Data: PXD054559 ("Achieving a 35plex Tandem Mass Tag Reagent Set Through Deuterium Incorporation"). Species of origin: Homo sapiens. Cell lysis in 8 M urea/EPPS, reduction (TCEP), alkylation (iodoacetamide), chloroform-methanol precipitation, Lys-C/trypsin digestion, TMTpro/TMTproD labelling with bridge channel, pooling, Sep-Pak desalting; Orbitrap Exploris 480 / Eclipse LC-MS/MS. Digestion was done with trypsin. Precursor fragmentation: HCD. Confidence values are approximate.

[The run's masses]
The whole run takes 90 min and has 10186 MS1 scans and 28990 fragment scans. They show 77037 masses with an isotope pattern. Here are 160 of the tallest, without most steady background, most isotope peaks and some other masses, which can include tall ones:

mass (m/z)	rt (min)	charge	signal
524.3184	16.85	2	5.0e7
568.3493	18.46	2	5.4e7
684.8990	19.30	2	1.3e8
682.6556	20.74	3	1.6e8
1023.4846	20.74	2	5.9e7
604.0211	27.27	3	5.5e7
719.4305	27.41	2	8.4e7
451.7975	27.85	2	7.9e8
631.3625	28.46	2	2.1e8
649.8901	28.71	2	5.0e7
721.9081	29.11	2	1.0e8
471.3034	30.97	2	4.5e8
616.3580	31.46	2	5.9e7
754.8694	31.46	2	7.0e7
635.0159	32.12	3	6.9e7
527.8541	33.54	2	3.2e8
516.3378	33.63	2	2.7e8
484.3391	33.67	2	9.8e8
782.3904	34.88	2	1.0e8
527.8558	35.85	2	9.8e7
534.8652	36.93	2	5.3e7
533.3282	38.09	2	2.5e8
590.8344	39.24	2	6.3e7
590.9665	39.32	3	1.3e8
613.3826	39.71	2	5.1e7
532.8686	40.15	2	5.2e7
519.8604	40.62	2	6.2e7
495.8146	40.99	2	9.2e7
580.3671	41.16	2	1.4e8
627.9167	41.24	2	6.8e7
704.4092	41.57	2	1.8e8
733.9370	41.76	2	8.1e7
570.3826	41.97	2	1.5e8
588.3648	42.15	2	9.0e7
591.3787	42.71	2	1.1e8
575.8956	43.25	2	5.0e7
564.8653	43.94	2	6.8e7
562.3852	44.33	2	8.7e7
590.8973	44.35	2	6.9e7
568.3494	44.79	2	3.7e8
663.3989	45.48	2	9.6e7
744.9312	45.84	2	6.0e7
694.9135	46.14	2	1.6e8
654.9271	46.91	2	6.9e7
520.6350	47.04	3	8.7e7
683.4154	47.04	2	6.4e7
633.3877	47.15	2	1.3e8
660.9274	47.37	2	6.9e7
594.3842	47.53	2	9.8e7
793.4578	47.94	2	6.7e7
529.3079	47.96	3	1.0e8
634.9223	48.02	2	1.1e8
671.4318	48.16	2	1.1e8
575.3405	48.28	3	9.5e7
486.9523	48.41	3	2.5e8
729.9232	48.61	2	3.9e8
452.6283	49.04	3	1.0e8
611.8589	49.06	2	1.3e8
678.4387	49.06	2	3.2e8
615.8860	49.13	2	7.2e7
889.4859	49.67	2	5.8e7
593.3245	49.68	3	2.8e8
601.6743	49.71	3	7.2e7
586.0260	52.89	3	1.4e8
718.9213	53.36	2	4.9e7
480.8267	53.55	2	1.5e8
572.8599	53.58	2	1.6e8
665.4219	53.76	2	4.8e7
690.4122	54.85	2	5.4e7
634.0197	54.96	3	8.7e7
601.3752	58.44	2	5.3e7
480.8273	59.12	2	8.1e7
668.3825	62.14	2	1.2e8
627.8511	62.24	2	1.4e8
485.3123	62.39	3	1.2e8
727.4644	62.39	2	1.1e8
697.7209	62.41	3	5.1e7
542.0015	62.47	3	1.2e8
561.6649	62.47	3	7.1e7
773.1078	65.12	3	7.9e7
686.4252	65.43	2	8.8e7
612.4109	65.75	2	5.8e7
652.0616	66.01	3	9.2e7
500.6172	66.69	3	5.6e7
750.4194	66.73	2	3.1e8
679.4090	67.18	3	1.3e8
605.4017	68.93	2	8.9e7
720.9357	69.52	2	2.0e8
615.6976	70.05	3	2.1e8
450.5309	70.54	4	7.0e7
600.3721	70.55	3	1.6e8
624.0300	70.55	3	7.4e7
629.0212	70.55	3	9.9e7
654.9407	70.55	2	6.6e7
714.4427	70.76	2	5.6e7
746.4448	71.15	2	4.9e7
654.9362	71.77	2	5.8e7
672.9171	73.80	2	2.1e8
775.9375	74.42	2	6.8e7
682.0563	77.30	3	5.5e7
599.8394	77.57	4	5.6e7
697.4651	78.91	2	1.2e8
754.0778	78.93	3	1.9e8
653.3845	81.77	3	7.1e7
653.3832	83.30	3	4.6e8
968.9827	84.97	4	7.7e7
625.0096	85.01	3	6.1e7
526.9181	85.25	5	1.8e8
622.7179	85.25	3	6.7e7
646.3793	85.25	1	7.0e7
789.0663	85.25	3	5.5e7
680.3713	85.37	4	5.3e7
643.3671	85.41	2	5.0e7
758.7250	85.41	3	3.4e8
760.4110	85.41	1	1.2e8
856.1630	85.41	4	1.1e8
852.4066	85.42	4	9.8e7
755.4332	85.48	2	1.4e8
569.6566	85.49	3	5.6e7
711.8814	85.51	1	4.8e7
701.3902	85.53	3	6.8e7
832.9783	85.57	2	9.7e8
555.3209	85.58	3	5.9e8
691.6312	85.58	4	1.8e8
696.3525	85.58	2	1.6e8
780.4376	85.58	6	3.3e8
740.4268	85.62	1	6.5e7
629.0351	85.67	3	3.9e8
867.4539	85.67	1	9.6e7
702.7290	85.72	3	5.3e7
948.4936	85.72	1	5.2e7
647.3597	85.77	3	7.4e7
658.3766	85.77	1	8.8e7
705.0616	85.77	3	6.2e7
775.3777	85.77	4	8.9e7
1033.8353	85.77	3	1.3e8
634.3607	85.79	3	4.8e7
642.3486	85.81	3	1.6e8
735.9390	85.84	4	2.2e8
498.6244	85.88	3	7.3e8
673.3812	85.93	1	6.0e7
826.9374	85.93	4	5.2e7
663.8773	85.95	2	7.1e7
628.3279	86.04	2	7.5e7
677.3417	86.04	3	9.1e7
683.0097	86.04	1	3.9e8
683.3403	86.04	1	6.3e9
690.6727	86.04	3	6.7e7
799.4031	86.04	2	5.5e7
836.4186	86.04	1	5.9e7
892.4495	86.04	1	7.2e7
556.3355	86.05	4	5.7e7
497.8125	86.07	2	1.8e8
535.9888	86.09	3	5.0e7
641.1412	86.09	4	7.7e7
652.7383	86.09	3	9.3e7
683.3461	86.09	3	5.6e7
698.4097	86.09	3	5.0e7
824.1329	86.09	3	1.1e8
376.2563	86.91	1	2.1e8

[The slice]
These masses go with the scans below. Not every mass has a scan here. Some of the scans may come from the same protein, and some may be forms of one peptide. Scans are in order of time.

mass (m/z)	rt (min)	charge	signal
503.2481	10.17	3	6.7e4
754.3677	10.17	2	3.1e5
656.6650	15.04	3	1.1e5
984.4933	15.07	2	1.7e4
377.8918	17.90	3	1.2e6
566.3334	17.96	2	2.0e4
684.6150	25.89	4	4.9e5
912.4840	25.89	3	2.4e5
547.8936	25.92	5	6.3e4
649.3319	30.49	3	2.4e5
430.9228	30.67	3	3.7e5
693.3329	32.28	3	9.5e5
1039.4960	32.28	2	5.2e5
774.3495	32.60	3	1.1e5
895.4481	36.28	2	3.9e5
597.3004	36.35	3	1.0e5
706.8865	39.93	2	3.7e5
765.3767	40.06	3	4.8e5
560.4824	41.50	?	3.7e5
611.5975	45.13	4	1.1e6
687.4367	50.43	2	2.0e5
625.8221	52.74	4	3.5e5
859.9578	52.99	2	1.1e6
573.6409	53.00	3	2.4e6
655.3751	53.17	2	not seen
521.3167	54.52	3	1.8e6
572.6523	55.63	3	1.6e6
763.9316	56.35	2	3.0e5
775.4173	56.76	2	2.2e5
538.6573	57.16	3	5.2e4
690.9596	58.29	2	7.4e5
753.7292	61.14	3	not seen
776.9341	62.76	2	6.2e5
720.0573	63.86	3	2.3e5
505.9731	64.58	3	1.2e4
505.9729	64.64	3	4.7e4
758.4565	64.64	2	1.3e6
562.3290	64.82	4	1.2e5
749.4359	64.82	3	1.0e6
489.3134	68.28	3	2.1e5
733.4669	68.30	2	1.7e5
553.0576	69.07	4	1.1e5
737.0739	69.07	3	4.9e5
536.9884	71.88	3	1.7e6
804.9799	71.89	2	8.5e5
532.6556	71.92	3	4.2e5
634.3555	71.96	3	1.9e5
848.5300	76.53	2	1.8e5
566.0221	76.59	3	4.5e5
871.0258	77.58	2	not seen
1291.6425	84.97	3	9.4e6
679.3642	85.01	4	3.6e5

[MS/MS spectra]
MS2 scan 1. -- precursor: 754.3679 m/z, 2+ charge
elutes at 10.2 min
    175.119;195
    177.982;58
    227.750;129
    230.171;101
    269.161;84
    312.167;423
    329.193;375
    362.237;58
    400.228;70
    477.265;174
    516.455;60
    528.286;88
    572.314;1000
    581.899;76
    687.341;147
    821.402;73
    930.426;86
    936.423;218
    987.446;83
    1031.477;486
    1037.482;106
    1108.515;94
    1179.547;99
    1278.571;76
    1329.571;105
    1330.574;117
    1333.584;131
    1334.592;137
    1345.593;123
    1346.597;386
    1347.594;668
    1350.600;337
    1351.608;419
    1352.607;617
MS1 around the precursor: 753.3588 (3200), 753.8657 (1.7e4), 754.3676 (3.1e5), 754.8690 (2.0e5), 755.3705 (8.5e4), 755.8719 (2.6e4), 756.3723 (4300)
Interpreted peaks: 175.12 = y1; 312.17 = y3-NH3; 329.19 = y3; 362.24 = b1; 400.23 = y4; 477.27 = b2; 572.31 = y6; 687.34 = y7; 821.40 = b6; 930.43 = y10; 936.42 = b7; 1031.48 = y11; 1037.48 = b8; 1108.52 = b9; 1179.55 = b10
Ranking: {"[TMTpro]-GDTGGEDTAAPGR": 0.99}
Protein: dCTP pyrophosphatase 1 (DCTPP1, Q9H773)

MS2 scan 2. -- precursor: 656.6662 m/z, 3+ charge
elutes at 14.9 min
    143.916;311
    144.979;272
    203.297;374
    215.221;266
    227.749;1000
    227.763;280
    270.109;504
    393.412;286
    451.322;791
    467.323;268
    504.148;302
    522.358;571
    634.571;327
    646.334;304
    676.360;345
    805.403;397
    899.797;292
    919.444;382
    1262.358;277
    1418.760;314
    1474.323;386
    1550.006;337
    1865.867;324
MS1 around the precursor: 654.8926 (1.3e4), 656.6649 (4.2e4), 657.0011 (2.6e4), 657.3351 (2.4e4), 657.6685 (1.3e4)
Interpreted peaks: 270.11 = internal-PGD; 451.32 = y1; 522.36 = y2; 676.36 = b3; 805.40 = b4; 919.44 = b5
Ranking: {"[TMTpro]-QNEENPGDEEAK[TMTpro]": 0.90}
Protein: Transcriptional regulator ATRX (ATRX, P46100)

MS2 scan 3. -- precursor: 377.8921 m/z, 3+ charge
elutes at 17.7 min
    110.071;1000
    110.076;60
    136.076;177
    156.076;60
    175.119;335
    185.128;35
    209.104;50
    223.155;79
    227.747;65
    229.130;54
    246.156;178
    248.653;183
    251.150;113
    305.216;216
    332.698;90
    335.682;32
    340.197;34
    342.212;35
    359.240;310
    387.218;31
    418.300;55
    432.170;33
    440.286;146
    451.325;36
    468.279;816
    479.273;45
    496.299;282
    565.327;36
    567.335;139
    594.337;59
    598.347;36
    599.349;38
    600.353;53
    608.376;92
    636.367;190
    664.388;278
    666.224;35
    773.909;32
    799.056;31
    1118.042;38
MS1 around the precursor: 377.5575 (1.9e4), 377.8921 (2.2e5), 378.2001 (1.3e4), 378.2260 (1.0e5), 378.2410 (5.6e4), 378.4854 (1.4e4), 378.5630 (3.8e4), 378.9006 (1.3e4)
Interpreted peaks: 110.07 = imm H; 136.08 = imm Y; 175.12 = y1; 185.13 = internal-LA; 209.10 = internal-AH; 223.16 = internal-HL-CO; 229.13 = y2-NH3; 246.16 = y2; 248.65 = y4^2; 251.15 = internal-HL; 305.22 = cleaved tag; 332.70 = y6^2; 342.21 = y3-NH3; 359.24 = y3; 387.22 = b4^2; 440.29 = a1; 468.28 = b1; 479.27 = b6^2; 496.30 = y4; 565.33 = b2; 567.34 = y5; 608.38 = a3; 636.37 = b3; 664.39 = y6
Ranking: {"[TMTpro]-YPAHLAR": 0.99}
Protein: dCTP pyrophosphatase 1 (DCTPP1, Q9H773)

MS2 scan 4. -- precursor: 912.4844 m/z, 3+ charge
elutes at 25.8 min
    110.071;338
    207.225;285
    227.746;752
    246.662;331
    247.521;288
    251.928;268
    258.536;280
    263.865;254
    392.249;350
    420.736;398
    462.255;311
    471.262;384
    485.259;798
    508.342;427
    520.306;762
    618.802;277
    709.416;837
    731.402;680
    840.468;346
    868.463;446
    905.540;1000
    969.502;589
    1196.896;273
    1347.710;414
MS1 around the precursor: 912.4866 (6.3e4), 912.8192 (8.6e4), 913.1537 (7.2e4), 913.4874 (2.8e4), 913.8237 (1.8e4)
Interpreted peaks: 110.07 = imm H; 392.25 = b1; 485.26 = b6^2; 508.34 = y2; 520.31 = b2; 709.42 = y4; 731.40 = b4; 840.47 = a5; 868.46 = b5; 905.54 = y6; 969.50 = b6; 1347.71 = y11
Ranking: {"[TMTpro]-SQPNHTPAGPPGPSSNPVSNGK[TMTpro]": 0.90}
Protein: SOSS complex subunit B1 (NABP2, Q9BQ15)

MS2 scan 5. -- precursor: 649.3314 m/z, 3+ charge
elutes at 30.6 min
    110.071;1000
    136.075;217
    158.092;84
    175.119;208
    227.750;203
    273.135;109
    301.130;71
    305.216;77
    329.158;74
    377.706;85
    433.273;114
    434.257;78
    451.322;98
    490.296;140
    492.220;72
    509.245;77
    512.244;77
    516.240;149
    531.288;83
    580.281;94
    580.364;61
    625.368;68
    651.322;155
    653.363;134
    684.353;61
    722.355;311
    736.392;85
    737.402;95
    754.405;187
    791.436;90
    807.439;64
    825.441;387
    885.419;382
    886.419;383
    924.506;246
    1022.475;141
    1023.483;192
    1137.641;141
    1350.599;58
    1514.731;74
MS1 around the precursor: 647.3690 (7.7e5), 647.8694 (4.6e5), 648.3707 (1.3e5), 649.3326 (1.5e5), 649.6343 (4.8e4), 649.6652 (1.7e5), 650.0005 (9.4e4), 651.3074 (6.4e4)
Interpreted peaks: 110.07 = imm H; 136.08 = imm Y; 158.09 = y1-NH3; 175.12 = y1; 273.14 = internal-HY-CO; 301.13 = internal-HY; 305.22 = cleaved tag; 329.16 = y3-NH3; 433.27 = b1; 490.30 = b2; 492.22 = y4-NH3; 509.25 = y4; 531.29 = b7^2; 580.28 = y5; 625.37 = a3; 651.32 = y6; 653.36 = b3; 722.36 = y7; 736.39 = b4-H2O; 754.41 = b4; 807.44 = b5-H2O; 825.44 = b5; 885.42 = y8; 886.42 = y8 isotope; 924.51 = b6; 1022.48 = y9
Ranking: {"[TMTpro]-QGYTAVHYAAAYGNR": 0.99}
Protein: Serine/threonine-protein phosphatase 6 regulatory ankyrin repeat subunit C (ANKRD52, Q8NB46)

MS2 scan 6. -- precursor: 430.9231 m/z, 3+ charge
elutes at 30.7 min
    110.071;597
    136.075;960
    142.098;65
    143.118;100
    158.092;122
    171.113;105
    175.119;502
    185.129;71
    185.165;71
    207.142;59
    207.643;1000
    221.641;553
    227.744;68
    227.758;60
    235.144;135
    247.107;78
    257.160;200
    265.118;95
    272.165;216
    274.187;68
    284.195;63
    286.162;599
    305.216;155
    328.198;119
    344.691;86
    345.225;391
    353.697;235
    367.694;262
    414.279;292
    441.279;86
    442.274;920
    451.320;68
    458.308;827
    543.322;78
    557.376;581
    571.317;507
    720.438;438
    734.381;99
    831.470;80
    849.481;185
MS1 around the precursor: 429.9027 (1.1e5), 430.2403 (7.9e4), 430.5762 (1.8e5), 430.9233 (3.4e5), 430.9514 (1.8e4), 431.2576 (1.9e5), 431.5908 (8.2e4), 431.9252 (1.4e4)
Interpreted peaks: 110.07 = imm H; 136.08 = imm Y; 143.12 = internal-AV-CO; 158.09 = y1-NH3; 171.11 = internal-AV; 175.12 = y1; 185.13 = internal-LA; 221.64 = b1^2; 257.16 = y2-NH3; 274.19 = y2; 284.20 = internal-VLA; 286.16 = b2^2; 305.22 = cleaved tag; 328.20 = y3-NH3; 345.23 = y3; 367.69 = b3^2; 414.28 = a1; 441.28 = y4-NH3; 442.27 = b1; 458.31 = y4; 543.32 = a2; 557.38 = y5; 571.32 = b2; 720.44 = y6; 734.38 = b3; 831.47 = y7-H2O; 849.48 = y7
Ranking: {"[TMTpro]-HEYVLAVR": 0.99}
Protein: Transcriptional regulator ATRX (ATRX, P46100)

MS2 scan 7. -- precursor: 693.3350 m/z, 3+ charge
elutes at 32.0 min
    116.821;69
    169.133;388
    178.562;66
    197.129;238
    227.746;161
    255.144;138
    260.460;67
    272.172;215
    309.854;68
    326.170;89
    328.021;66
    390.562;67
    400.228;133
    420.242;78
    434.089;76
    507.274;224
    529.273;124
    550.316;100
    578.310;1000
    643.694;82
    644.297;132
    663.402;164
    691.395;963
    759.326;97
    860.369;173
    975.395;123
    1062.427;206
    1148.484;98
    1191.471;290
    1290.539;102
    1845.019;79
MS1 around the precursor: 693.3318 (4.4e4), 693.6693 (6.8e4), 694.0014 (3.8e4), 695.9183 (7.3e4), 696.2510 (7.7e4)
Interpreted peaks: 169.13 = internal-PV-CO; 197.13 = internal-PV; 255.14 = y2-NH3; 272.17 = y2; 326.17 = internal-PVE; 400.23 = y4; 420.24 = b1; 507.27 = b2; 529.27 = y5; 550.32 = a3; 578.31 = b3; 644.30 = y6; 663.40 = a4; 691.40 = b4; 759.33 = y7; 860.37 = y8; 975.40 = y9; 1062.43 = y10; 1191.47 = y11; 1290.54 = y12
Ranking: {"[TMTpro]-DSAIPVESDTDDEGAPR": 0.99}
Protein: 60S ribosomal export protein NMD3 (NMD3, Q96D46)

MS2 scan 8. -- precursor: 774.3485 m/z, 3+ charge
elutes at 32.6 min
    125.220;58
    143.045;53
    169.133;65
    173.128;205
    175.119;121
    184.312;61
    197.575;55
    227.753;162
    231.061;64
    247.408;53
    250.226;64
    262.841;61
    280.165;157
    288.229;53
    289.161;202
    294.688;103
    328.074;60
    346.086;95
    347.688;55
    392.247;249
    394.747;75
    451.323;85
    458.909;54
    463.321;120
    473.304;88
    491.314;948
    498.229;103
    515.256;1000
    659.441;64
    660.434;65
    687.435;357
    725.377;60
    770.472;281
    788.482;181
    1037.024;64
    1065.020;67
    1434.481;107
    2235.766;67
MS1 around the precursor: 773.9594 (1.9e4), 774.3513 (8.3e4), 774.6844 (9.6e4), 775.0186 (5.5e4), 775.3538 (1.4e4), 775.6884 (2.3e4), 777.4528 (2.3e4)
Interpreted peaks: 175.12 = y1; 231.06 = internal-DD; 289.16 = y2; 346.09 = internal-DDD; 392.25 = b1; 463.32 = a2; 473.30 = b2-H2O; 491.31 = b2; 498.23 = y4-NH3; 515.26 = y4; 659.44 = a4; 687.44 = b4; 770.47 = b5-H2O; 788.48 = b5; 1434.48 = y12
Ranking: {"[TMTpro]-SVPVTVDDDDDDNDPENR": 0.90}
Protein: Transcriptional regulator ATRX (ATRX, P46100)

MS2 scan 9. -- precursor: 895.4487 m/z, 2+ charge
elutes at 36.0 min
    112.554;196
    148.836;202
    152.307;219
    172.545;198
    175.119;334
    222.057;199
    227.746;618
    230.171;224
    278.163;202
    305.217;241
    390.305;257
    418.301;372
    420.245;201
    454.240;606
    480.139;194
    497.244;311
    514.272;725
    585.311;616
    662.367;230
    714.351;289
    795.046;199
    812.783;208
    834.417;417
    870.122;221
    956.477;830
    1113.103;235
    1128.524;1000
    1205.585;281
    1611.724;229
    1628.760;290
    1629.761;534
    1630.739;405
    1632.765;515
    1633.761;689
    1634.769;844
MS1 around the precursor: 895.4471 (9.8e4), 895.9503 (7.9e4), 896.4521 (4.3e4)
Interpreted peaks: 175.12 = y1; 390.31 = a1; 418.30 = b1; 497.24 = y6-NH3; 514.27 = y6; 585.31 = y7; 662.37 = b3; 714.35 = y8; 834.42 = b5; 956.48 = y10; 1128.52 = y12; 1205.59 = b8
Ranking: {"[TMTpro]-LEDGDIEEAPGAGGR": 0.99}
Protein: FH1/FH2 domain-containing protein 1 (FHOD1, Q9Y613)

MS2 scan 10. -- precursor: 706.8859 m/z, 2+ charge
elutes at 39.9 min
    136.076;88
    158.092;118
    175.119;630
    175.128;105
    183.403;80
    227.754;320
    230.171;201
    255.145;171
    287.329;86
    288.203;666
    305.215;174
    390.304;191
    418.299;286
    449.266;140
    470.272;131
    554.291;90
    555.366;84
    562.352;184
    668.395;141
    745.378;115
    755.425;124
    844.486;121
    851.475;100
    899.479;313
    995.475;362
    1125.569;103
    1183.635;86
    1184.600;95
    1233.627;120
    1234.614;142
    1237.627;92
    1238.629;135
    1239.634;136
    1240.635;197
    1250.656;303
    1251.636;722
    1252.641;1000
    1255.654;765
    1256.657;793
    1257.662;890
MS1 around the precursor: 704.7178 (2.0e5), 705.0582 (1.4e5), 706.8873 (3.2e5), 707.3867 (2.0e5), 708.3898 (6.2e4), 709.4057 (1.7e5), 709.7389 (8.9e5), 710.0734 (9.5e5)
Interpreted peaks: 136.08 = imm Y; 158.09 = y1-NH3; 175.12 = y1; 288.20 = y2; 305.22 = cleaved tag; 390.30 = a1; 418.30 = b1; 554.29 = y5-NH3; 668.40 = b3; 745.38 = y7; 755.43 = b4; 899.48 = b6; 995.48 = y9; 1125.57 = b8
Ranking: {"[TMTpro]-LYSSSGPELR": 0.99}
Protein: FH1/FH2 domain-containing protein 1 (FHOD1, Q9Y613)

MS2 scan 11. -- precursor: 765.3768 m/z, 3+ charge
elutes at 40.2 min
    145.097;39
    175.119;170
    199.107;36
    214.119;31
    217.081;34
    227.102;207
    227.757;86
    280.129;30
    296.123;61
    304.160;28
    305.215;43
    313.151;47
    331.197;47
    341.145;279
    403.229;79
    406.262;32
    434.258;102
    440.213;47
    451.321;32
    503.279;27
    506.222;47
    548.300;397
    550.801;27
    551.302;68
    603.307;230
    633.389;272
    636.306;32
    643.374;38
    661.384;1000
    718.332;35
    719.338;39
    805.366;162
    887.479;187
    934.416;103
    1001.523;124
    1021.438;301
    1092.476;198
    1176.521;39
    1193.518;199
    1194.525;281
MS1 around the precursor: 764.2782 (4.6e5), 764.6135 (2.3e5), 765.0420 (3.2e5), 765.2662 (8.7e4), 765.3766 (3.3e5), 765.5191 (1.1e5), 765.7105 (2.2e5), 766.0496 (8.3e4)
Interpreted peaks: 175.12 = y1; 199.11 = internal-PE-CO; 214.12 = internal-NV; 217.08 = internal-SE; 227.10 = internal-PE; 304.16 = y2; 305.22 = cleaved tag; 341.15 = internal-PEN; 403.23 = y3; 406.26 = a1; 434.26 = b1; 440.21 = internal-PENV; 548.30 = b2; 603.31 = y5; 633.39 = a3; 643.37 = b3-H2O; 661.38 = b3; 718.33 = y6; 719.34 = y6 isotope; 805.37 = y7; 887.48 = b5; 934.42 = y8; 1001.52 = b6; 1021.44 = y9; 1092.48 = y10; 1193.52 = y11; 1194.53 = y11 isotope
Ranking: {"[TMTpro]-ENLPENVTASESDAEVER with an M+1 precursor": 0.99}
Protein: NACHT, LRR and PYD domains-containing protein 2 (NLRP2, Q9NX02)

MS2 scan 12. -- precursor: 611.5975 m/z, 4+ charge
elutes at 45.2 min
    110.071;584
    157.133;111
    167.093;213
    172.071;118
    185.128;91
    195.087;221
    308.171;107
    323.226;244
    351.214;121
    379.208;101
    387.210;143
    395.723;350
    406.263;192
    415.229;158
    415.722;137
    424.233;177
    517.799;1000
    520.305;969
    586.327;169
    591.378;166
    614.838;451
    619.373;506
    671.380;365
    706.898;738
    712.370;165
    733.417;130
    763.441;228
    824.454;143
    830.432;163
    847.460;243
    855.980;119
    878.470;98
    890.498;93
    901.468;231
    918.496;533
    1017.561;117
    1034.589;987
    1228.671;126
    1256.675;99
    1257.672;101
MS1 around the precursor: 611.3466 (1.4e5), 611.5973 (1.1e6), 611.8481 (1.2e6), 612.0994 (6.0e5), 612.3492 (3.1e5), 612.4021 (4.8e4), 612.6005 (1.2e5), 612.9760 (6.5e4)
Interpreted peaks: 586.33 = y9^2; 706.90 = y11^2; 763.44 = y12^2; 901.47 = b6-NH3; 918.50 = b6
Ranking: {"[TMTpro]-AQADEVLQLREELEALRR": 0.60}
Protein: Periplakin (PPL, O60437), if the peptide is right

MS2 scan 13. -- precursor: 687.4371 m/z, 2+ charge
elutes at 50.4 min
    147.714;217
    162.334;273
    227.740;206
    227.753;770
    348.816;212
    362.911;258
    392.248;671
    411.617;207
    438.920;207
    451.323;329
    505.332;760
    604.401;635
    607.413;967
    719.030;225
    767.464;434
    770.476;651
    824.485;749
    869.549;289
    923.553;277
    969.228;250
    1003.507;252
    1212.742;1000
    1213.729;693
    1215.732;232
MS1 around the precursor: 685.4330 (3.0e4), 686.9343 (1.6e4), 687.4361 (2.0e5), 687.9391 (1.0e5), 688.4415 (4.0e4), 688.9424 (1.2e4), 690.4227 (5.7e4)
Interpreted peaks: 392.25 = b1; 451.32 = y1; 505.33 = b2; 604.40 = b3; 607.41 = y3; 767.46 = b4; 770.48 = y4; 824.49 = b5; 869.55 = y5; 923.55 = b6
Ranking: {"[TMTpro]-SIVYGVK[TMTpro]": 0.99}
Protein: Shiftless antiviral inhibitor of ribosomal frameshifting protein (SHFL, Q9NUL5)

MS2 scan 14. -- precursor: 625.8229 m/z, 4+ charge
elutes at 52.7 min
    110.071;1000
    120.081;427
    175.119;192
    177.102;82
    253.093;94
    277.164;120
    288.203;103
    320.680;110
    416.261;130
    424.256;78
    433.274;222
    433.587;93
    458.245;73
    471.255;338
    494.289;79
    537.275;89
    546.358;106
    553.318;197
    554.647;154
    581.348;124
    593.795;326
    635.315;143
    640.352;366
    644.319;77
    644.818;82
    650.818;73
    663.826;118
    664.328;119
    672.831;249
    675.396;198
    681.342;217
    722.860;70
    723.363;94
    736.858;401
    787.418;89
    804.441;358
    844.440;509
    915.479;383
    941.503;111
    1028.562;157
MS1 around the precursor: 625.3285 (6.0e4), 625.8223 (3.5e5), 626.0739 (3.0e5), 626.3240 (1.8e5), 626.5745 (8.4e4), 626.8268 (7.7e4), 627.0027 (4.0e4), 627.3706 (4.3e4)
Interpreted peaks: 110.07 = imm H; 120.08 = imm F; 175.12 = y1; 277.16 = y4^2; 288.20 = y2; 320.68 = y5^2; 416.26 = y3; 433.27 = b1; 458.25 = y8^2; 471.26 = b5^2; 546.36 = b2; 553.32 = y4; 593.80 = b7^2; 635.32 = b8-H2O^2; 640.35 = y5; 644.32 = b8^2; 644.82 = b8^2 isotope; 663.83 = b9-H2O^2; 664.33 = b9-H2O^2 isotope; 672.83 = b9^2; 675.40 = b3; 736.86 = b10^2; 787.42 = y6; 804.44 = b4; 844.44 = y7; 915.48 = y8; 941.50 = b5; 1028.56 = y9
Ranking: {"[TMTpro]-QLEEHMNTGQLAGFSHQIR": 0.99}
Protein: Kinetochore-associated protein 1 (KNTC1, P50748)

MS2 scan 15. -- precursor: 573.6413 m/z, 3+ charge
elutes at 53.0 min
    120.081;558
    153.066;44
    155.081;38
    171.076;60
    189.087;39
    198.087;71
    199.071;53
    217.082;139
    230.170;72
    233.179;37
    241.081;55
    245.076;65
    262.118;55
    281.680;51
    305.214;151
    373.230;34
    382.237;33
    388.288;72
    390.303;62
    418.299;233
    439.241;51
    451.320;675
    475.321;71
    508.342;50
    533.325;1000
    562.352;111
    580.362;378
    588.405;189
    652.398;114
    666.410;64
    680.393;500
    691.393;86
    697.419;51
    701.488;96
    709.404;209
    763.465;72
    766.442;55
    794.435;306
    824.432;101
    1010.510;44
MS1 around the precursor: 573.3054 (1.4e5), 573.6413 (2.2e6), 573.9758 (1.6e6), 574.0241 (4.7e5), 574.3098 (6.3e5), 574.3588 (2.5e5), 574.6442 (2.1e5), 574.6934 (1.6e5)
Interpreted peaks: 120.08 = imm F; 189.09 = internal-TD-CO; 199.07 = internal-TD-H2O; 217.08 = internal-TD; 245.08 = internal-DE; 262.12 = internal-FN; 281.68 = y2-H2O^2; 305.21 = cleaved tag; 390.30 = a1; 418.30 = b1; 451.32 = y1; 533.33 = b2; 562.35 = y2-H2O; 580.36 = y2; 652.40 = a3; 680.39 = b3; 691.39 = y3-H2O; 709.40 = y3; 766.44 = a4; 794.44 = b4; 824.43 = y4; 1010.51 = b6
Ranking: {"[TMTpro]-LDFNTDEEK[TMTpro]": 0.99}
Protein: Exosome RNA helicase MTR4 (MTREX, P42285)

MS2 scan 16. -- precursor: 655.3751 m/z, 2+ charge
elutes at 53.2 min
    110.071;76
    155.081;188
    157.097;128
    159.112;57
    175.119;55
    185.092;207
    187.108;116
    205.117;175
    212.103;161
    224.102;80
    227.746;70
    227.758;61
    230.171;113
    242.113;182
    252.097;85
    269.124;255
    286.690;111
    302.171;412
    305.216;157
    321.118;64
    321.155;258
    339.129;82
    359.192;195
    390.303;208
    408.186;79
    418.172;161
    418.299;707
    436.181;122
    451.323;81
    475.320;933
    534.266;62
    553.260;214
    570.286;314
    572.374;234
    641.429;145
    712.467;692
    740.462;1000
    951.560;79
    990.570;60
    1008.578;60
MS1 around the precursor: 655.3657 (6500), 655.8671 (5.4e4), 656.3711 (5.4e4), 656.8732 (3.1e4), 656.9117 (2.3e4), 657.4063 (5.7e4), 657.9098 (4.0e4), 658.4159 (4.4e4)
Interpreted peaks: 155.08 = internal-GP; 157.10 = internal-PS-CO; 185.09 = internal-PS; 187.11 = y2-H2O; 205.12 = y2; 212.10 = internal-PN; 224.10 = internal-GPS-H2O; 242.11 = internal-GPS; 269.12 = internal-PNG; 302.17 = y3; 305.22 = cleaved tag; 359.19 = y4; 390.30 = a1; 418.30 = b1; 475.32 = b2; 534.27 = internal-PPAPNG; 553.26 = y6-NH3; 570.29 = y6; 572.37 = b3; 712.47 = a5; 740.46 = b5; 951.56 = b7; 990.57 = b8-H2O; 1008.58 = b8
Ranking: {"[TMTpro]-LGPPAPNGPSV": 0.99}
Protein: TSC22 domain family protein 4 (TSC22D4, Q9Y3Q8)

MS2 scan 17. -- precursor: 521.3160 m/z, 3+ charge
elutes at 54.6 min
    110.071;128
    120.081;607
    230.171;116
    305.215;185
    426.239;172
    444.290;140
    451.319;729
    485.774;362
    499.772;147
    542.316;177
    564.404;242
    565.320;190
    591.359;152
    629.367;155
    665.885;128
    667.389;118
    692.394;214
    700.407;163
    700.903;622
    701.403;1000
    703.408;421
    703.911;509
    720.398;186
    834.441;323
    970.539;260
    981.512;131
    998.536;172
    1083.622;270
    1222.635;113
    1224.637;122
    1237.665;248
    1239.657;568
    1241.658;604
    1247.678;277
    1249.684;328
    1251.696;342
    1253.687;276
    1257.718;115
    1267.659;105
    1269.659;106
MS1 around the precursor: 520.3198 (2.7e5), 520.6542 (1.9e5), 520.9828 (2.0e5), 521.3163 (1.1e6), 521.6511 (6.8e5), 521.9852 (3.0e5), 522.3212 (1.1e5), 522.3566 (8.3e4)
Interpreted peaks: 120.08 = imm F; 305.22 = cleaved tag; 426.24 = b4^2; 451.32 = y1; 499.77 = b5^2; 542.32 = y6-H2O^2; 564.40 = y2; 591.36 = b2-NH3; 720.40 = b3-NH3; 834.44 = b4-NH3; 970.54 = a5; 981.51 = b5-NH3; 998.54 = b5; 1083.62 = y6-H2O
Ranking: {"[TMTpro]-RFENFIK[TMTpro]": 0.95}
Protein: Mitochondrial ribonuclease P catalytic subunit (PRORP, O15091)

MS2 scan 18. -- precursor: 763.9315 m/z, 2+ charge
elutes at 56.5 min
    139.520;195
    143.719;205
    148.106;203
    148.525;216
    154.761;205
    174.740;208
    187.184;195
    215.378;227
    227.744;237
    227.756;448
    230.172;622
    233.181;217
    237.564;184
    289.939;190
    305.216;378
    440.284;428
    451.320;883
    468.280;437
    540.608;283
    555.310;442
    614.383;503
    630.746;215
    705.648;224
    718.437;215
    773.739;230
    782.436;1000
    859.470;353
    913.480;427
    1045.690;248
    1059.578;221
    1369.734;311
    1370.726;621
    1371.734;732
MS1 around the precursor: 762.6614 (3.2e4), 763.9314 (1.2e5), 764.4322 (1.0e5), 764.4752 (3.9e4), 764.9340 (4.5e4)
Interpreted peaks: 305.22 = cleaved tag; 440.28 = a1; 451.32 = y1; 468.28 = b1; 555.31 = b2; 614.38 = y2; 782.44 = b4; 859.47 = y4; 913.48 = b5; 1059.58 = y6
Ranking: {"[TMTpro]-YSLNMYK[TMTpro]": 0.99}
Protein: BCL-6 corepressor (BCOR, Q6W2J9)

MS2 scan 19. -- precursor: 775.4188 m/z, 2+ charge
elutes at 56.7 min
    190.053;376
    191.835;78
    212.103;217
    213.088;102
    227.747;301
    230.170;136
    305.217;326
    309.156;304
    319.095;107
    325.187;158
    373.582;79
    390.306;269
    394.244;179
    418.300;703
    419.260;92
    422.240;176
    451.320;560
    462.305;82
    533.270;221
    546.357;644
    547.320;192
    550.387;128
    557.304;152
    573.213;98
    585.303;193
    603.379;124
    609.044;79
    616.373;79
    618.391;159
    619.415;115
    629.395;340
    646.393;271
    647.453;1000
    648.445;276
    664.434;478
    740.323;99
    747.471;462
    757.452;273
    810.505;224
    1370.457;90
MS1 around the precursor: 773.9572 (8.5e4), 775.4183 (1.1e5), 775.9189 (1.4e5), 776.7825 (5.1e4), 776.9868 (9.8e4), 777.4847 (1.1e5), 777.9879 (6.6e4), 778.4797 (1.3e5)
Interpreted peaks: 190.05 = b1; 305.22 = cleaved tag; 309.16 = internal-PPN; 319.10 = b2; 325.19 = internal-PNL; 422.24 = internal-PPNL; 451.32 = y1; 462.31 = y5^2; 550.39 = y2; 585.30 = internal-PPNLY; 616.37 = y8^2; 740.32 = b6; 810.51 = y4
Ranking: {"[Acetyl]-M[Oxidation]EPPNLYPVK[TMTpro]": 0.99}
Protein: Desumoylating isopeptidase 1 (DESI1, Q6ICB0)

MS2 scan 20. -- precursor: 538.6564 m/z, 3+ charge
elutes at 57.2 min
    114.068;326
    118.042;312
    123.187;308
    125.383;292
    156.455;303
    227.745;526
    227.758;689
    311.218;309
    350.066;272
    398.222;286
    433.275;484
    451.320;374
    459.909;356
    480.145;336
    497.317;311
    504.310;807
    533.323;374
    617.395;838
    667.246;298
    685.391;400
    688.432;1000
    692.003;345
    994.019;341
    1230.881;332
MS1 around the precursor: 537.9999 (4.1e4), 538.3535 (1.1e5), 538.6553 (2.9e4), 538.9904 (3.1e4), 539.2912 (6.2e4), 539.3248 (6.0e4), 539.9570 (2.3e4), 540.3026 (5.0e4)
Interpreted peaks: 398.22 = y4-H2O^2; 433.28 = b1; 451.32 = y1; 504.31 = b2; 617.40 = b3; 685.39 = y3; 688.43 = b4
Ranking: {"[TMTpro]-QALALQM[Oxidation]SK[TMTpro]": 0.99}
Protein: Kinetochore-associated protein 1 (KNTC1, P50748)

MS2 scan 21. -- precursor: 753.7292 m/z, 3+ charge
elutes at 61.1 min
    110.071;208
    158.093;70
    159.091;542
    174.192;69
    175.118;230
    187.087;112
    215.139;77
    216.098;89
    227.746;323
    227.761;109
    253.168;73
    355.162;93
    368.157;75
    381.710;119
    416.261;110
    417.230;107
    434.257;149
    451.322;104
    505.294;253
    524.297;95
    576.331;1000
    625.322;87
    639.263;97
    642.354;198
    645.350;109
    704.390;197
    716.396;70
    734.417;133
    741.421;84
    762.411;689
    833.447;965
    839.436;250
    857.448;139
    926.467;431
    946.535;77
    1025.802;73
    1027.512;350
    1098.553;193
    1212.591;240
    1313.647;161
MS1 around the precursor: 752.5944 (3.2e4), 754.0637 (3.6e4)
Interpreted peaks: 158.09 = y1-NH3; 159.09 = imm W; 175.12 = y1; 215.14 = internal-IT; 216.10 = internal-TN; 355.16 = internal-PEQ; 416.26 = y3; 434.26 = b1; 505.29 = b2; 576.33 = b3; 642.35 = y5; 734.42 = a4; 762.41 = b4; 833.45 = b5; 839.44 = y8-H2O; 857.45 = y8; 926.47 = y9; 946.54 = b6; 1027.51 = y10; 1098.55 = y11; 1212.59 = y12; 1313.65 = y13
Ranking: {"[TMTpro]-EAAWAITNATS[Dehydrated]GGTPEQIR": 0.45, "[TMTpro]-EAAWAITNATSGGT[Dehydrated]PEQIR": 0.40}
These differ only in where the modification sits.
Protein: Importin subunit alpha-7 (KPNA6, O60684) (or a close relative)

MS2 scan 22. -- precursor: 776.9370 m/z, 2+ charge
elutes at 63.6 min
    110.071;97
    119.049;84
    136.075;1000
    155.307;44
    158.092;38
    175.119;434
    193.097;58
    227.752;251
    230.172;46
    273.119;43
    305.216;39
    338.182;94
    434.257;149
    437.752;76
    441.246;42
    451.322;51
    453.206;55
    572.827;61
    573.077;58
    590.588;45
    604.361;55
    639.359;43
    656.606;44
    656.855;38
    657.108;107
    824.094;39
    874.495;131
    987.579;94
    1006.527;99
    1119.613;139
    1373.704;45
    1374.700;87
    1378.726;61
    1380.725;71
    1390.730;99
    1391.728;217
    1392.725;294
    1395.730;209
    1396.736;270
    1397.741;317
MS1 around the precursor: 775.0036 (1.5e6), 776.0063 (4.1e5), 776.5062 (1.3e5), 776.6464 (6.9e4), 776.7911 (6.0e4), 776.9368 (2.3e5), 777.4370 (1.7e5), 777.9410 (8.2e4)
Interpreted peaks: 136.08 = imm Y; 158.09 = y1-NH3; 175.12 = y1; 273.12 = y2-NH3; 305.22 = cleaved tag; 434.26 = b1; 453.21 = y3; 604.36 = b3; 874.50 = b6; 987.58 = b7; 1006.53 = y9; 1119.61 = y10
Ranking: {"[TMTpro]-ELGVNGLIYDR": 0.99}
Protein: Glycerophosphocholine phosphodiesterase GPCPD1 (GPCPD1, Q9NPB8)

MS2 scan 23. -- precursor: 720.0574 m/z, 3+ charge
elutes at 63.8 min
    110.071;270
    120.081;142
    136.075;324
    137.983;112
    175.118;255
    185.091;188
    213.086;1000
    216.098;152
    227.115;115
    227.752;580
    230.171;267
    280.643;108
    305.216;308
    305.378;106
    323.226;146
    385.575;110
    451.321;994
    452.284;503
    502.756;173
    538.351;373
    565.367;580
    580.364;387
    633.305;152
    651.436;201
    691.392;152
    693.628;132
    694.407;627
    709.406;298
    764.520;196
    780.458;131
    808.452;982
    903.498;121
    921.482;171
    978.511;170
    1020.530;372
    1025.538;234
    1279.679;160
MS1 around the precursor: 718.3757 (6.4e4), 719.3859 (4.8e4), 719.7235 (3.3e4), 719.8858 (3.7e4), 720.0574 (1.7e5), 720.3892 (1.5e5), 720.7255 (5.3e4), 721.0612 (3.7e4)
Interpreted peaks: 120.08 = imm F; 185.09 = internal-PD-CO; 213.09 = internal-PD; 216.10 = internal-SQ; 305.22 = cleaved tag; 451.32 = y1; 452.28 = b1; 565.37 = b2; 580.36 = y2; 691.39 = y3-H2O; 694.41 = b3; 709.41 = y3; 780.46 = a4; 808.45 = b4; 921.48 = y5-NH3; 1020.53 = b6; 1025.54 = y6
Ranking: {"[TMTpro]-FLENPDLSQTEEK[TMTpro]": 0.99}
Protein: Ribosome assembly protein METTL17, mitochondrial (METTL17, Q9H7H0)

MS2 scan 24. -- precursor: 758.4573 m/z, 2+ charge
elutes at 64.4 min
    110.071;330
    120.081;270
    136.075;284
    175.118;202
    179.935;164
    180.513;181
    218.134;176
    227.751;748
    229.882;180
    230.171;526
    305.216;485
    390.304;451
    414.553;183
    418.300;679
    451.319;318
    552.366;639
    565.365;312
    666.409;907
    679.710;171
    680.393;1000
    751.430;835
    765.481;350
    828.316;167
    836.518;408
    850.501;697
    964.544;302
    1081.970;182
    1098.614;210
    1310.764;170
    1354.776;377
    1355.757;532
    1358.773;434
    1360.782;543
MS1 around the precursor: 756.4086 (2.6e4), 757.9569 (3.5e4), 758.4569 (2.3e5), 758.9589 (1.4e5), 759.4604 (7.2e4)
Interpreted peaks: 120.08 = imm F; 305.22 = cleaved tag; 390.30 = a1; 418.30 = b1; 451.32 = y1; 552.37 = y2; 565.37 = b2; 666.41 = y3; 680.39 = b3; 751.43 = b4; 765.48 = y4; 836.52 = y5; 850.50 = b5; 964.54 = b6; 1098.61 = y7
Ranking: {"[TMTpro]-LFDAVNTK[TMTpro]": 0.99}
Protein: RNA-binding protein 26 (RBM26, Q5T8P6)

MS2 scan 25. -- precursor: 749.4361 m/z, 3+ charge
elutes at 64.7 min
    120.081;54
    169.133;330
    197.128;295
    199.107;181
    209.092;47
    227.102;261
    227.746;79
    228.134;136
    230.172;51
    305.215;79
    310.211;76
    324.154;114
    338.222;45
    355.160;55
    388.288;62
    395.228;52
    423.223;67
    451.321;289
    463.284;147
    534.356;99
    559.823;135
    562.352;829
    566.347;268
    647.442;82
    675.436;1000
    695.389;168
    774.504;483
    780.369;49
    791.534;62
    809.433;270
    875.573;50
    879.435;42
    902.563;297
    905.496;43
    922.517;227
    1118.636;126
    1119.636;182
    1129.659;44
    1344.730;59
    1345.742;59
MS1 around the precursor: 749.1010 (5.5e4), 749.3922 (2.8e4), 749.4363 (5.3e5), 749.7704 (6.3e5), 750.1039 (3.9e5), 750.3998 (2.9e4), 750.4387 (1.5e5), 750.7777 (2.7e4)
Interpreted peaks: 169.13 = internal-PV-CO; 197.13 = internal-PV; 199.11 = internal-PE-CO; 209.09 = internal-PE-H2O; 227.10 = internal-PE; 228.13 = internal-VQ; 305.22 = cleaved tag; 310.21 = internal-PVL; 324.15 = internal-PEP; 355.16 = internal-QPE; 423.22 = internal-PEPV; 451.32 = y1; 463.28 = b2; 534.36 = a3; 559.82 = y7^2; 562.35 = b3; 566.35 = y2; 647.44 = a4; 675.44 = b4; 695.39 = y3; 774.50 = b5; 809.43 = y4; 902.56 = b6; 905.50 = y5-NH3; 922.52 = y5; 1118.64 = y7; 1344.73 = y9; 1345.74 = y9 isotope
Ranking: {"[TMTpro]-GTVIVQPEPVLNEDK[TMTpro]": 0.99}
Protein: Transcriptional regulator ATRX (ATRX, P46100)

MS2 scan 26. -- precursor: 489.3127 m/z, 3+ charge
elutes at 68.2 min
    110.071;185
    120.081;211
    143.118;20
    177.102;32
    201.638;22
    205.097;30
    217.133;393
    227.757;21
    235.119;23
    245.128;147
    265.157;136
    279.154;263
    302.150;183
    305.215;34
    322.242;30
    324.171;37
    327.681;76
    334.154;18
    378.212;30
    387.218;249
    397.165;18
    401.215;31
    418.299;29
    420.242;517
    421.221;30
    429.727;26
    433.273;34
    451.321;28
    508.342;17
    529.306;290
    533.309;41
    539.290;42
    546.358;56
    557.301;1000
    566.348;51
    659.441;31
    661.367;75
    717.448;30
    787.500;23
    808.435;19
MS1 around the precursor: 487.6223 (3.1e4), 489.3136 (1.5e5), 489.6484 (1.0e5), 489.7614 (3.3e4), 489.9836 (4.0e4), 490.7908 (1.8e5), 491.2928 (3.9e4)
Interpreted peaks: 305.22 = cleaved tag; 433.27 = b1; 451.32 = y1; 546.36 = b2; 566.35 = y2; 659.44 = b3; 787.50 = b5
Ranking: {"[TMTpro]-QLLAGLDK[TMTpro]": 0.90}
Protein: Periplakin (PPL, O60437)

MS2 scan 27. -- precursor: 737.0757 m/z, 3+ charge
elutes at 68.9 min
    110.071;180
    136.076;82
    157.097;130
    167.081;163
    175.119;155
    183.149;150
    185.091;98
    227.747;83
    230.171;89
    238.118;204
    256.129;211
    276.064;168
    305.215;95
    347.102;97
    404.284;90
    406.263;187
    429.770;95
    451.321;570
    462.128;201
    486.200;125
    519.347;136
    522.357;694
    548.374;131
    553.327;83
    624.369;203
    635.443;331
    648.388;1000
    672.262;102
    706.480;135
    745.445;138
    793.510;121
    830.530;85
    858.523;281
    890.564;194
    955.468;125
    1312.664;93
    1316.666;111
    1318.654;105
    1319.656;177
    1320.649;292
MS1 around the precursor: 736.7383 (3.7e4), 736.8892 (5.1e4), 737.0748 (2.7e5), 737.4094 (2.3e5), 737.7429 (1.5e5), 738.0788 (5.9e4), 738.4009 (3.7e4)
Interpreted peaks: 157.10 = internal-PS-CO; 167.08 = internal-PS-H2O; 185.09 = internal-PS; 238.12 = internal-PSA-H2O; 256.13 = internal-PSA; 276.06 = internal-C[Carbamidomethyl]D; 305.22 = cleaved tag; 347.10 = internal-C[Carbamidomethyl]DA; 406.26 = b1; 451.32 = y1; 462.13 = internal-C[Carbamidomethyl]DAD; 486.20 = internal-PIC[Carbamidomethyl]D; 519.35 = b2; 522.36 = y2; 635.44 = y3; 648.39 = b3; 672.26 = internal-PIC[Carbamidomethyl]DAD; 706.48 = y4; 745.45 = b4; 793.51 = y5; 830.53 = a5; 858.52 = b5; 890.56 = y6; 1319.66 = b9
Ranking: {"[TMTpro]-TLEPIC[Carbamidomethyl]DADPSALAK[TMTpro]": 0.99}
Protein: RNA-binding protein 26 (RBM26, Q5T8P6)

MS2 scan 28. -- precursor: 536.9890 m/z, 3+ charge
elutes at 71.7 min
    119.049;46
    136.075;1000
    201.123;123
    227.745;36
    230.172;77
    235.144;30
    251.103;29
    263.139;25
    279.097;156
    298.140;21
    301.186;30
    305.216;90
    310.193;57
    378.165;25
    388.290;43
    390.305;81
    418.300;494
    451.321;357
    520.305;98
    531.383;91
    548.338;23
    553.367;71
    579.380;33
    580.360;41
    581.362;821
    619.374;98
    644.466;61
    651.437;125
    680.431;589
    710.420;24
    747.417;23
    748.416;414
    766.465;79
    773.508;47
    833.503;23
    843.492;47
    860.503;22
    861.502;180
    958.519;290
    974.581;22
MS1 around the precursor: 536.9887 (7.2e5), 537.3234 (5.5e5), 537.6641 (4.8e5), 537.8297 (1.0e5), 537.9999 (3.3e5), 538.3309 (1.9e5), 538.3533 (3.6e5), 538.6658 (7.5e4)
Interpreted peaks: 136.08 = imm Y; 201.12 = internal-LS; 235.14 = internal-YV-CO; 251.10 = internal-YD-CO; 263.14 = internal-YV; 279.10 = internal-YD; 305.22 = cleaved tag; 378.17 = internal-VYD; 390.31 = a1; 418.30 = b1; 451.32 = y1; 553.37 = a2; 581.36 = b2; 651.44 = y3; 680.43 = b3; 766.47 = y4; 843.49 = b4; 958.52 = b5
Ranking: {"[TMTpro]-LYVYDLSK[TMTpro]": 0.99}
Protein: Desumoylating isopeptidase 1 (DESI1, Q6ICB0)

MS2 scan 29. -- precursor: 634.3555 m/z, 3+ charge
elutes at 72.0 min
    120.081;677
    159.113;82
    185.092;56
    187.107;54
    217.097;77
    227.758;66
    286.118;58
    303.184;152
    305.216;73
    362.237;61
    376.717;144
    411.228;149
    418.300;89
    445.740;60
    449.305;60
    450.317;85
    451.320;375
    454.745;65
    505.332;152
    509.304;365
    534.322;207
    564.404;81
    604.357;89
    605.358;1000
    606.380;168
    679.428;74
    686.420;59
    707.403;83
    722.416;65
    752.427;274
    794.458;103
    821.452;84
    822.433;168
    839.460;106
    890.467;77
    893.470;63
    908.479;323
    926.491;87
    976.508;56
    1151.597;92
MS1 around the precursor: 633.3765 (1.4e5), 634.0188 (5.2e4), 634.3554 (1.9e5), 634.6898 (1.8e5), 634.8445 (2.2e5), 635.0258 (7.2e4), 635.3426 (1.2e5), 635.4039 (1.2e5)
Interpreted peaks: 120.08 = imm F; 305.22 = cleaved tag; 362.24 = b1; 451.32 = y1; 509.30 = b2; 564.40 = y2; 679.43 = y3; 707.40 = b4; 794.46 = y4; 822.43 = b5; 893.47 = b6; 976.51 = b7-H2O
Ranking: {"[TMTpro]-GFPTDATLDDIK[TMTpro]": 0.99}
Protein: Lupus La protein (SSB, P05455)

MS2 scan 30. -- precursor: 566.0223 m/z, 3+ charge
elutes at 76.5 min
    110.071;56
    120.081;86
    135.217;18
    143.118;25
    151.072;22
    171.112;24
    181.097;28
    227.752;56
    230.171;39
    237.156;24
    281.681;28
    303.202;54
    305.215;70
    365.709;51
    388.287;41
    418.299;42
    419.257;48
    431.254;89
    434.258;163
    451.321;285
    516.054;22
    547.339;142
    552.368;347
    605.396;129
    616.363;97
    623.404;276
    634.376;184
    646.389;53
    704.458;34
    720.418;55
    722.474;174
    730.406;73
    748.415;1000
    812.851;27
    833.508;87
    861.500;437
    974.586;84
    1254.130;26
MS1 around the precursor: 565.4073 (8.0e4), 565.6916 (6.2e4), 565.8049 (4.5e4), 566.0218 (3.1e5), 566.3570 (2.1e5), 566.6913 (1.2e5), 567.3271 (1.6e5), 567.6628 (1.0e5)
Interpreted peaks: 143.12 = internal-VA-CO; 171.11 = internal-VA; 303.20 = y3-H2O^2; 305.22 = cleaved tag; 434.26 = b1; 451.32 = y1; 547.34 = b2; 552.37 = y2; 605.40 = y3-H2O; 616.36 = b3-H2O; 623.40 = y3; 634.38 = b3; 704.46 = y4-H2O; 720.42 = a4; 722.47 = y4; 730.41 = b4-H2O; 748.42 = b4; 833.51 = a5; 861.50 = b5; 974.59 = b6
Ranking: {"[TMTpro]-EISNLLVATK[TMTpro]": 0.99}
Protein: Tyrosine-protein kinase JAK1 (JAK1, P23458)

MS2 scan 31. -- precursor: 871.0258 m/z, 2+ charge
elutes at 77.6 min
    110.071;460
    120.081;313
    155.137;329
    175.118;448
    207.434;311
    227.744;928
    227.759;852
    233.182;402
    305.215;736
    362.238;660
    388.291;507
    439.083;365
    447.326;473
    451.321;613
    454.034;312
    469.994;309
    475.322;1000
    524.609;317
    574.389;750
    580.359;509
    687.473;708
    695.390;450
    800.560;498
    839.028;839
Interpreted peaks: 305.22 = cleaved tag; 362.24 = b1; 447.33 = a2; 451.32 = y1; 475.32 = b2; 574.39 = b3; 580.36 = y2; 687.47 = b4; 695.39 = y3; 800.56 = b5; 839.03 = prec-CH4SO^2
Ranking: {"[TMTpro]-GIVILM[Oxidation]VDEK[TMTpro]": 0.99}
Protein: Exosome RNA helicase MTR4 (MTREX, P42285)

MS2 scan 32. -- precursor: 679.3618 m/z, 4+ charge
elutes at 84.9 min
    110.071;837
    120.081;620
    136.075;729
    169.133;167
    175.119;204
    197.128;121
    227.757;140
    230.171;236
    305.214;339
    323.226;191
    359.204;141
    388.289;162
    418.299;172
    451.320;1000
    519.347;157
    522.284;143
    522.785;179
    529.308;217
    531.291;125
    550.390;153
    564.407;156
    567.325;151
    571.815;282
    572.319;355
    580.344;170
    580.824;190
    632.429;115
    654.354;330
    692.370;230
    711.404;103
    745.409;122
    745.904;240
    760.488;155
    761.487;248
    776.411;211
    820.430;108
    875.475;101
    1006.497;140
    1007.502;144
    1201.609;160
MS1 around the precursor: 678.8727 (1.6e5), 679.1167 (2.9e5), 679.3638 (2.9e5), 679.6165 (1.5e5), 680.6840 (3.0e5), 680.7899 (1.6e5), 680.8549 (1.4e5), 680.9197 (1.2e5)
Interpreted peaks: 110.07 = imm H; 120.08 = imm F; 136.08 = imm Y; 175.12 = y1; 305.21 = cleaved tag; 359.20 = b3^2; 522.28 = b7-H2O^2; 522.79 = b7-H2O^2 isotope; 529.31 = y5; 531.29 = b7^2; 571.82 = b8-H2O^2; 572.32 = b8-NH3^2; 580.34 = b2; 580.82 = b8^2; 654.35 = b9^2; 692.37 = y6; 745.41 = b11-H2O^2; 745.90 = b11-NH3^2; 820.43 = y7; 1006.50 = y9; 1007.50 = y9 isotope
Ranking: {"[TMTpro]-FQHVGTSVFLSVTGEQYGSPIR with an M+1 precursor": 0.90}
Protein: Stromal cell-derived factor 2-like protein 1 (SDF2L1, Q9HCN8)

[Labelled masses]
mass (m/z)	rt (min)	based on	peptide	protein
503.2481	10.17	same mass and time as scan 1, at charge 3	[TMTpro]-GDTGGEDTAAPGR	DCTPP1
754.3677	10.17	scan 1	[TMTpro]-GDTGGEDTAAPGR	DCTPP1
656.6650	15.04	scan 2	[TMTpro]-QNEENPGDEEAK[TMTpro]	ATRX
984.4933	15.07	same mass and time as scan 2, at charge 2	[TMTpro]-QNEENPGDEEAK[TMTpro]	ATRX
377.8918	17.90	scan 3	[TMTpro]-YPAHLAR	DCTPP1
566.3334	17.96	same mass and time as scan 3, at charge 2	[TMTpro]-YPAHLAR	DCTPP1
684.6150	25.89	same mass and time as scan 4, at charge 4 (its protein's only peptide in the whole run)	[TMTpro]-SQPNHTPAGPPGPSSNPVSNGK[TMTpro]	NABP2 (rests on one peptide)
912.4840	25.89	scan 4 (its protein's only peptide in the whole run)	[TMTpro]-SQPNHTPAGPPGPSSNPVSNGK[TMTpro]	NABP2 (rests on one peptide)
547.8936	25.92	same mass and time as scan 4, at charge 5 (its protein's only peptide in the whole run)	[TMTpro]-SQPNHTPAGPPGPSSNPVSNGK[TMTpro]	NABP2 (rests on one peptide)
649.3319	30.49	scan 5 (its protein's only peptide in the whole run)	[TMTpro]-QGYTAVHYAAAYGNR	ANKRD52 (rests on one peptide)
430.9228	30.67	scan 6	[TMTpro]-HEYVLAVR	ATRX
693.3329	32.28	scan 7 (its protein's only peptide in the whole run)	[TMTpro]-DSAIPVESDTDDEGAPR	NMD3 (rests on one peptide)
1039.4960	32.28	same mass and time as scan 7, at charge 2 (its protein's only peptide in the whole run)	[TMTpro]-DSAIPVESDTDDEGAPR	NMD3 (rests on one peptide)
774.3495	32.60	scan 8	[TMTpro]-SVPVTVDDDDDDNDPENR	ATRX
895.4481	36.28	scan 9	[TMTpro]-LEDGDIEEAPGAGGR	FHOD1
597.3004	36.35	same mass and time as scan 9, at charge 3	[TMTpro]-LEDGDIEEAPGAGGR	FHOD1
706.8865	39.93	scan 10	[TMTpro]-LYSSSGPELR	FHOD1
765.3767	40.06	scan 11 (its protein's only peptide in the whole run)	[TMTpro]-ENLPENVTASESDAEVER with an M+1 precursor	NLRP2 (rests on one peptide)
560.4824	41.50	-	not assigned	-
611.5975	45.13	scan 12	[TMTpro]-AQADEVLQLREELEALRR (uncertain)	PPL, if the peptide is right
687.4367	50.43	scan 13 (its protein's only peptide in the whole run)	[TMTpro]-SIVYGVK[TMTpro]	SHFL (rests on one peptide)
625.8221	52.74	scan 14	[TMTpro]-QLEEHMNTGQLAGFSHQIR	KNTC1
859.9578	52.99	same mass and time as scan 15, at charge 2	[TMTpro]-LDFNTDEEK[TMTpro]	MTREX
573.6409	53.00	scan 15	[TMTpro]-LDFNTDEEK[TMTpro]	MTREX
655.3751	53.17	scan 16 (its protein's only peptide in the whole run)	[TMTpro]-LGPPAPNGPSV	TSC22D4 (rests on one peptide)
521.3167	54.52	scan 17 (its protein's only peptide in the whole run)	[TMTpro]-RFENFIK[TMTpro]	PRORP (rests on one peptide)
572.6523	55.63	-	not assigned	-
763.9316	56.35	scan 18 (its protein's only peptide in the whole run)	[TMTpro]-YSLNMYK[TMTpro]	BCOR (rests on one peptide)
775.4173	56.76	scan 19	[Acetyl]-M[Oxidation]EPPNLYPVK[TMTpro]	DESI1
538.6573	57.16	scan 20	[TMTpro]-QALALQM[Oxidation]SK[TMTpro]	KNTC1
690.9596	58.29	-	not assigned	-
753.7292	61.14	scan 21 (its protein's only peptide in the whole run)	[TMTpro]-EAAWAITNATS[Dehydrated]GGTPEQIR (site uncertain)	KPNA6 (or a close relative) (rests on one peptide)
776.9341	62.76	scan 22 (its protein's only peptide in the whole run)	[TMTpro]-ELGVNGLIYDR	GPCPD1 (rests on one peptide)
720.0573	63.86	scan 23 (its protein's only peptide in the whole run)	[TMTpro]-FLENPDLSQTEEK[TMTpro]	METTL17 (rests on one peptide)
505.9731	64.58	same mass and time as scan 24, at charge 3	[TMTpro]-LFDAVNTK[TMTpro]	RBM26
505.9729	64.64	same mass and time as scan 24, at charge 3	[TMTpro]-LFDAVNTK[TMTpro]	RBM26
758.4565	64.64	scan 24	[TMTpro]-LFDAVNTK[TMTpro]	RBM26
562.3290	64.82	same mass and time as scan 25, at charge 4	[TMTpro]-GTVIVQPEPVLNEDK[TMTpro]	ATRX
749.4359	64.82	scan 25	[TMTpro]-GTVIVQPEPVLNEDK[TMTpro]	ATRX
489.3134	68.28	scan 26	[TMTpro]-QLLAGLDK[TMTpro]	PPL
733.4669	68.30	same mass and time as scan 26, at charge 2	[TMTpro]-QLLAGLDK[TMTpro]	PPL
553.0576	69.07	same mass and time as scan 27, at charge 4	[TMTpro]-TLEPIC[Carbamidomethyl]DADPSALAK[TMTpro]	RBM26
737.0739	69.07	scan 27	[TMTpro]-TLEPIC[Carbamidomethyl]DADPSALAK[TMTpro]	RBM26
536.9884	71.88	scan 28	[TMTpro]-LYVYDLSK[TMTpro]	DESI1
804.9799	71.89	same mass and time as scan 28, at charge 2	[TMTpro]-LYVYDLSK[TMTpro]	DESI1
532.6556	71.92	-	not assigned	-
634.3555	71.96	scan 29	[TMTpro]-GFPTDATLDDIK[TMTpro]	SSB
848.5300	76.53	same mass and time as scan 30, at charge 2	[TMTpro]-EISNLLVATK[TMTpro]	JAK1
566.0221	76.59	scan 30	[TMTpro]-EISNLLVATK[TMTpro]	JAK1
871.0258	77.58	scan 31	[TMTpro]-GIVILM[Oxidation]VDEK[TMTpro]	MTREX
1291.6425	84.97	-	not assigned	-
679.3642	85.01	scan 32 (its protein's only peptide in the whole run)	[TMTpro]-FQHVGTSVFLSVTGEQYGSPIR with an M+1 precursor	SDF2L1 (rests on one peptide)

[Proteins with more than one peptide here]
- Scans 1 and 3: 2 peptides of dCTP pyrophosphatase 1 (DCTPP1, Q9H773). These scans cover residues 10-22 and 129-135 of its 170 residues.
- Scans 2, 6, 8 and 25: 4 peptides of Transcriptional regulator ATRX (ATRX, P46100). These scans cover residues 124-138, 1253-1270, 1306-1317 and 1831-1838 of its 2492 residues.
- Scans 9 and 10: 2 peptides of FH1/FH2 domain-containing protein 1 (FHOD1, Q9Y613). These scans cover residues 127-136 and 336-350 of its 1164 residues.
- Scans 14 and 20: 2 peptides of Kinetochore-associated protein 1 (KNTC1, P50748). These scans cover residues 1055-1063 and 2107-2125 of its 2209 residues.
- Scans 15 and 31: 2 peptides of Exosome RNA helicase MTR4 (MTREX, P42285). These scans cover residues 409-417 and 533-542 of its 1042 residues.
- Scans 19 and 28: 2 peptides of Desumoylating isopeptidase 1 (DESI1, Q6ICB0). These scans cover residues 1-18 of its 168 residues.
- Scans 24 and 27: 2 peptides of RNA-binding protein 26 (RBM26, Q5T8P6). These scans cover residues 20-34 and 72-79 of its 1007 residues.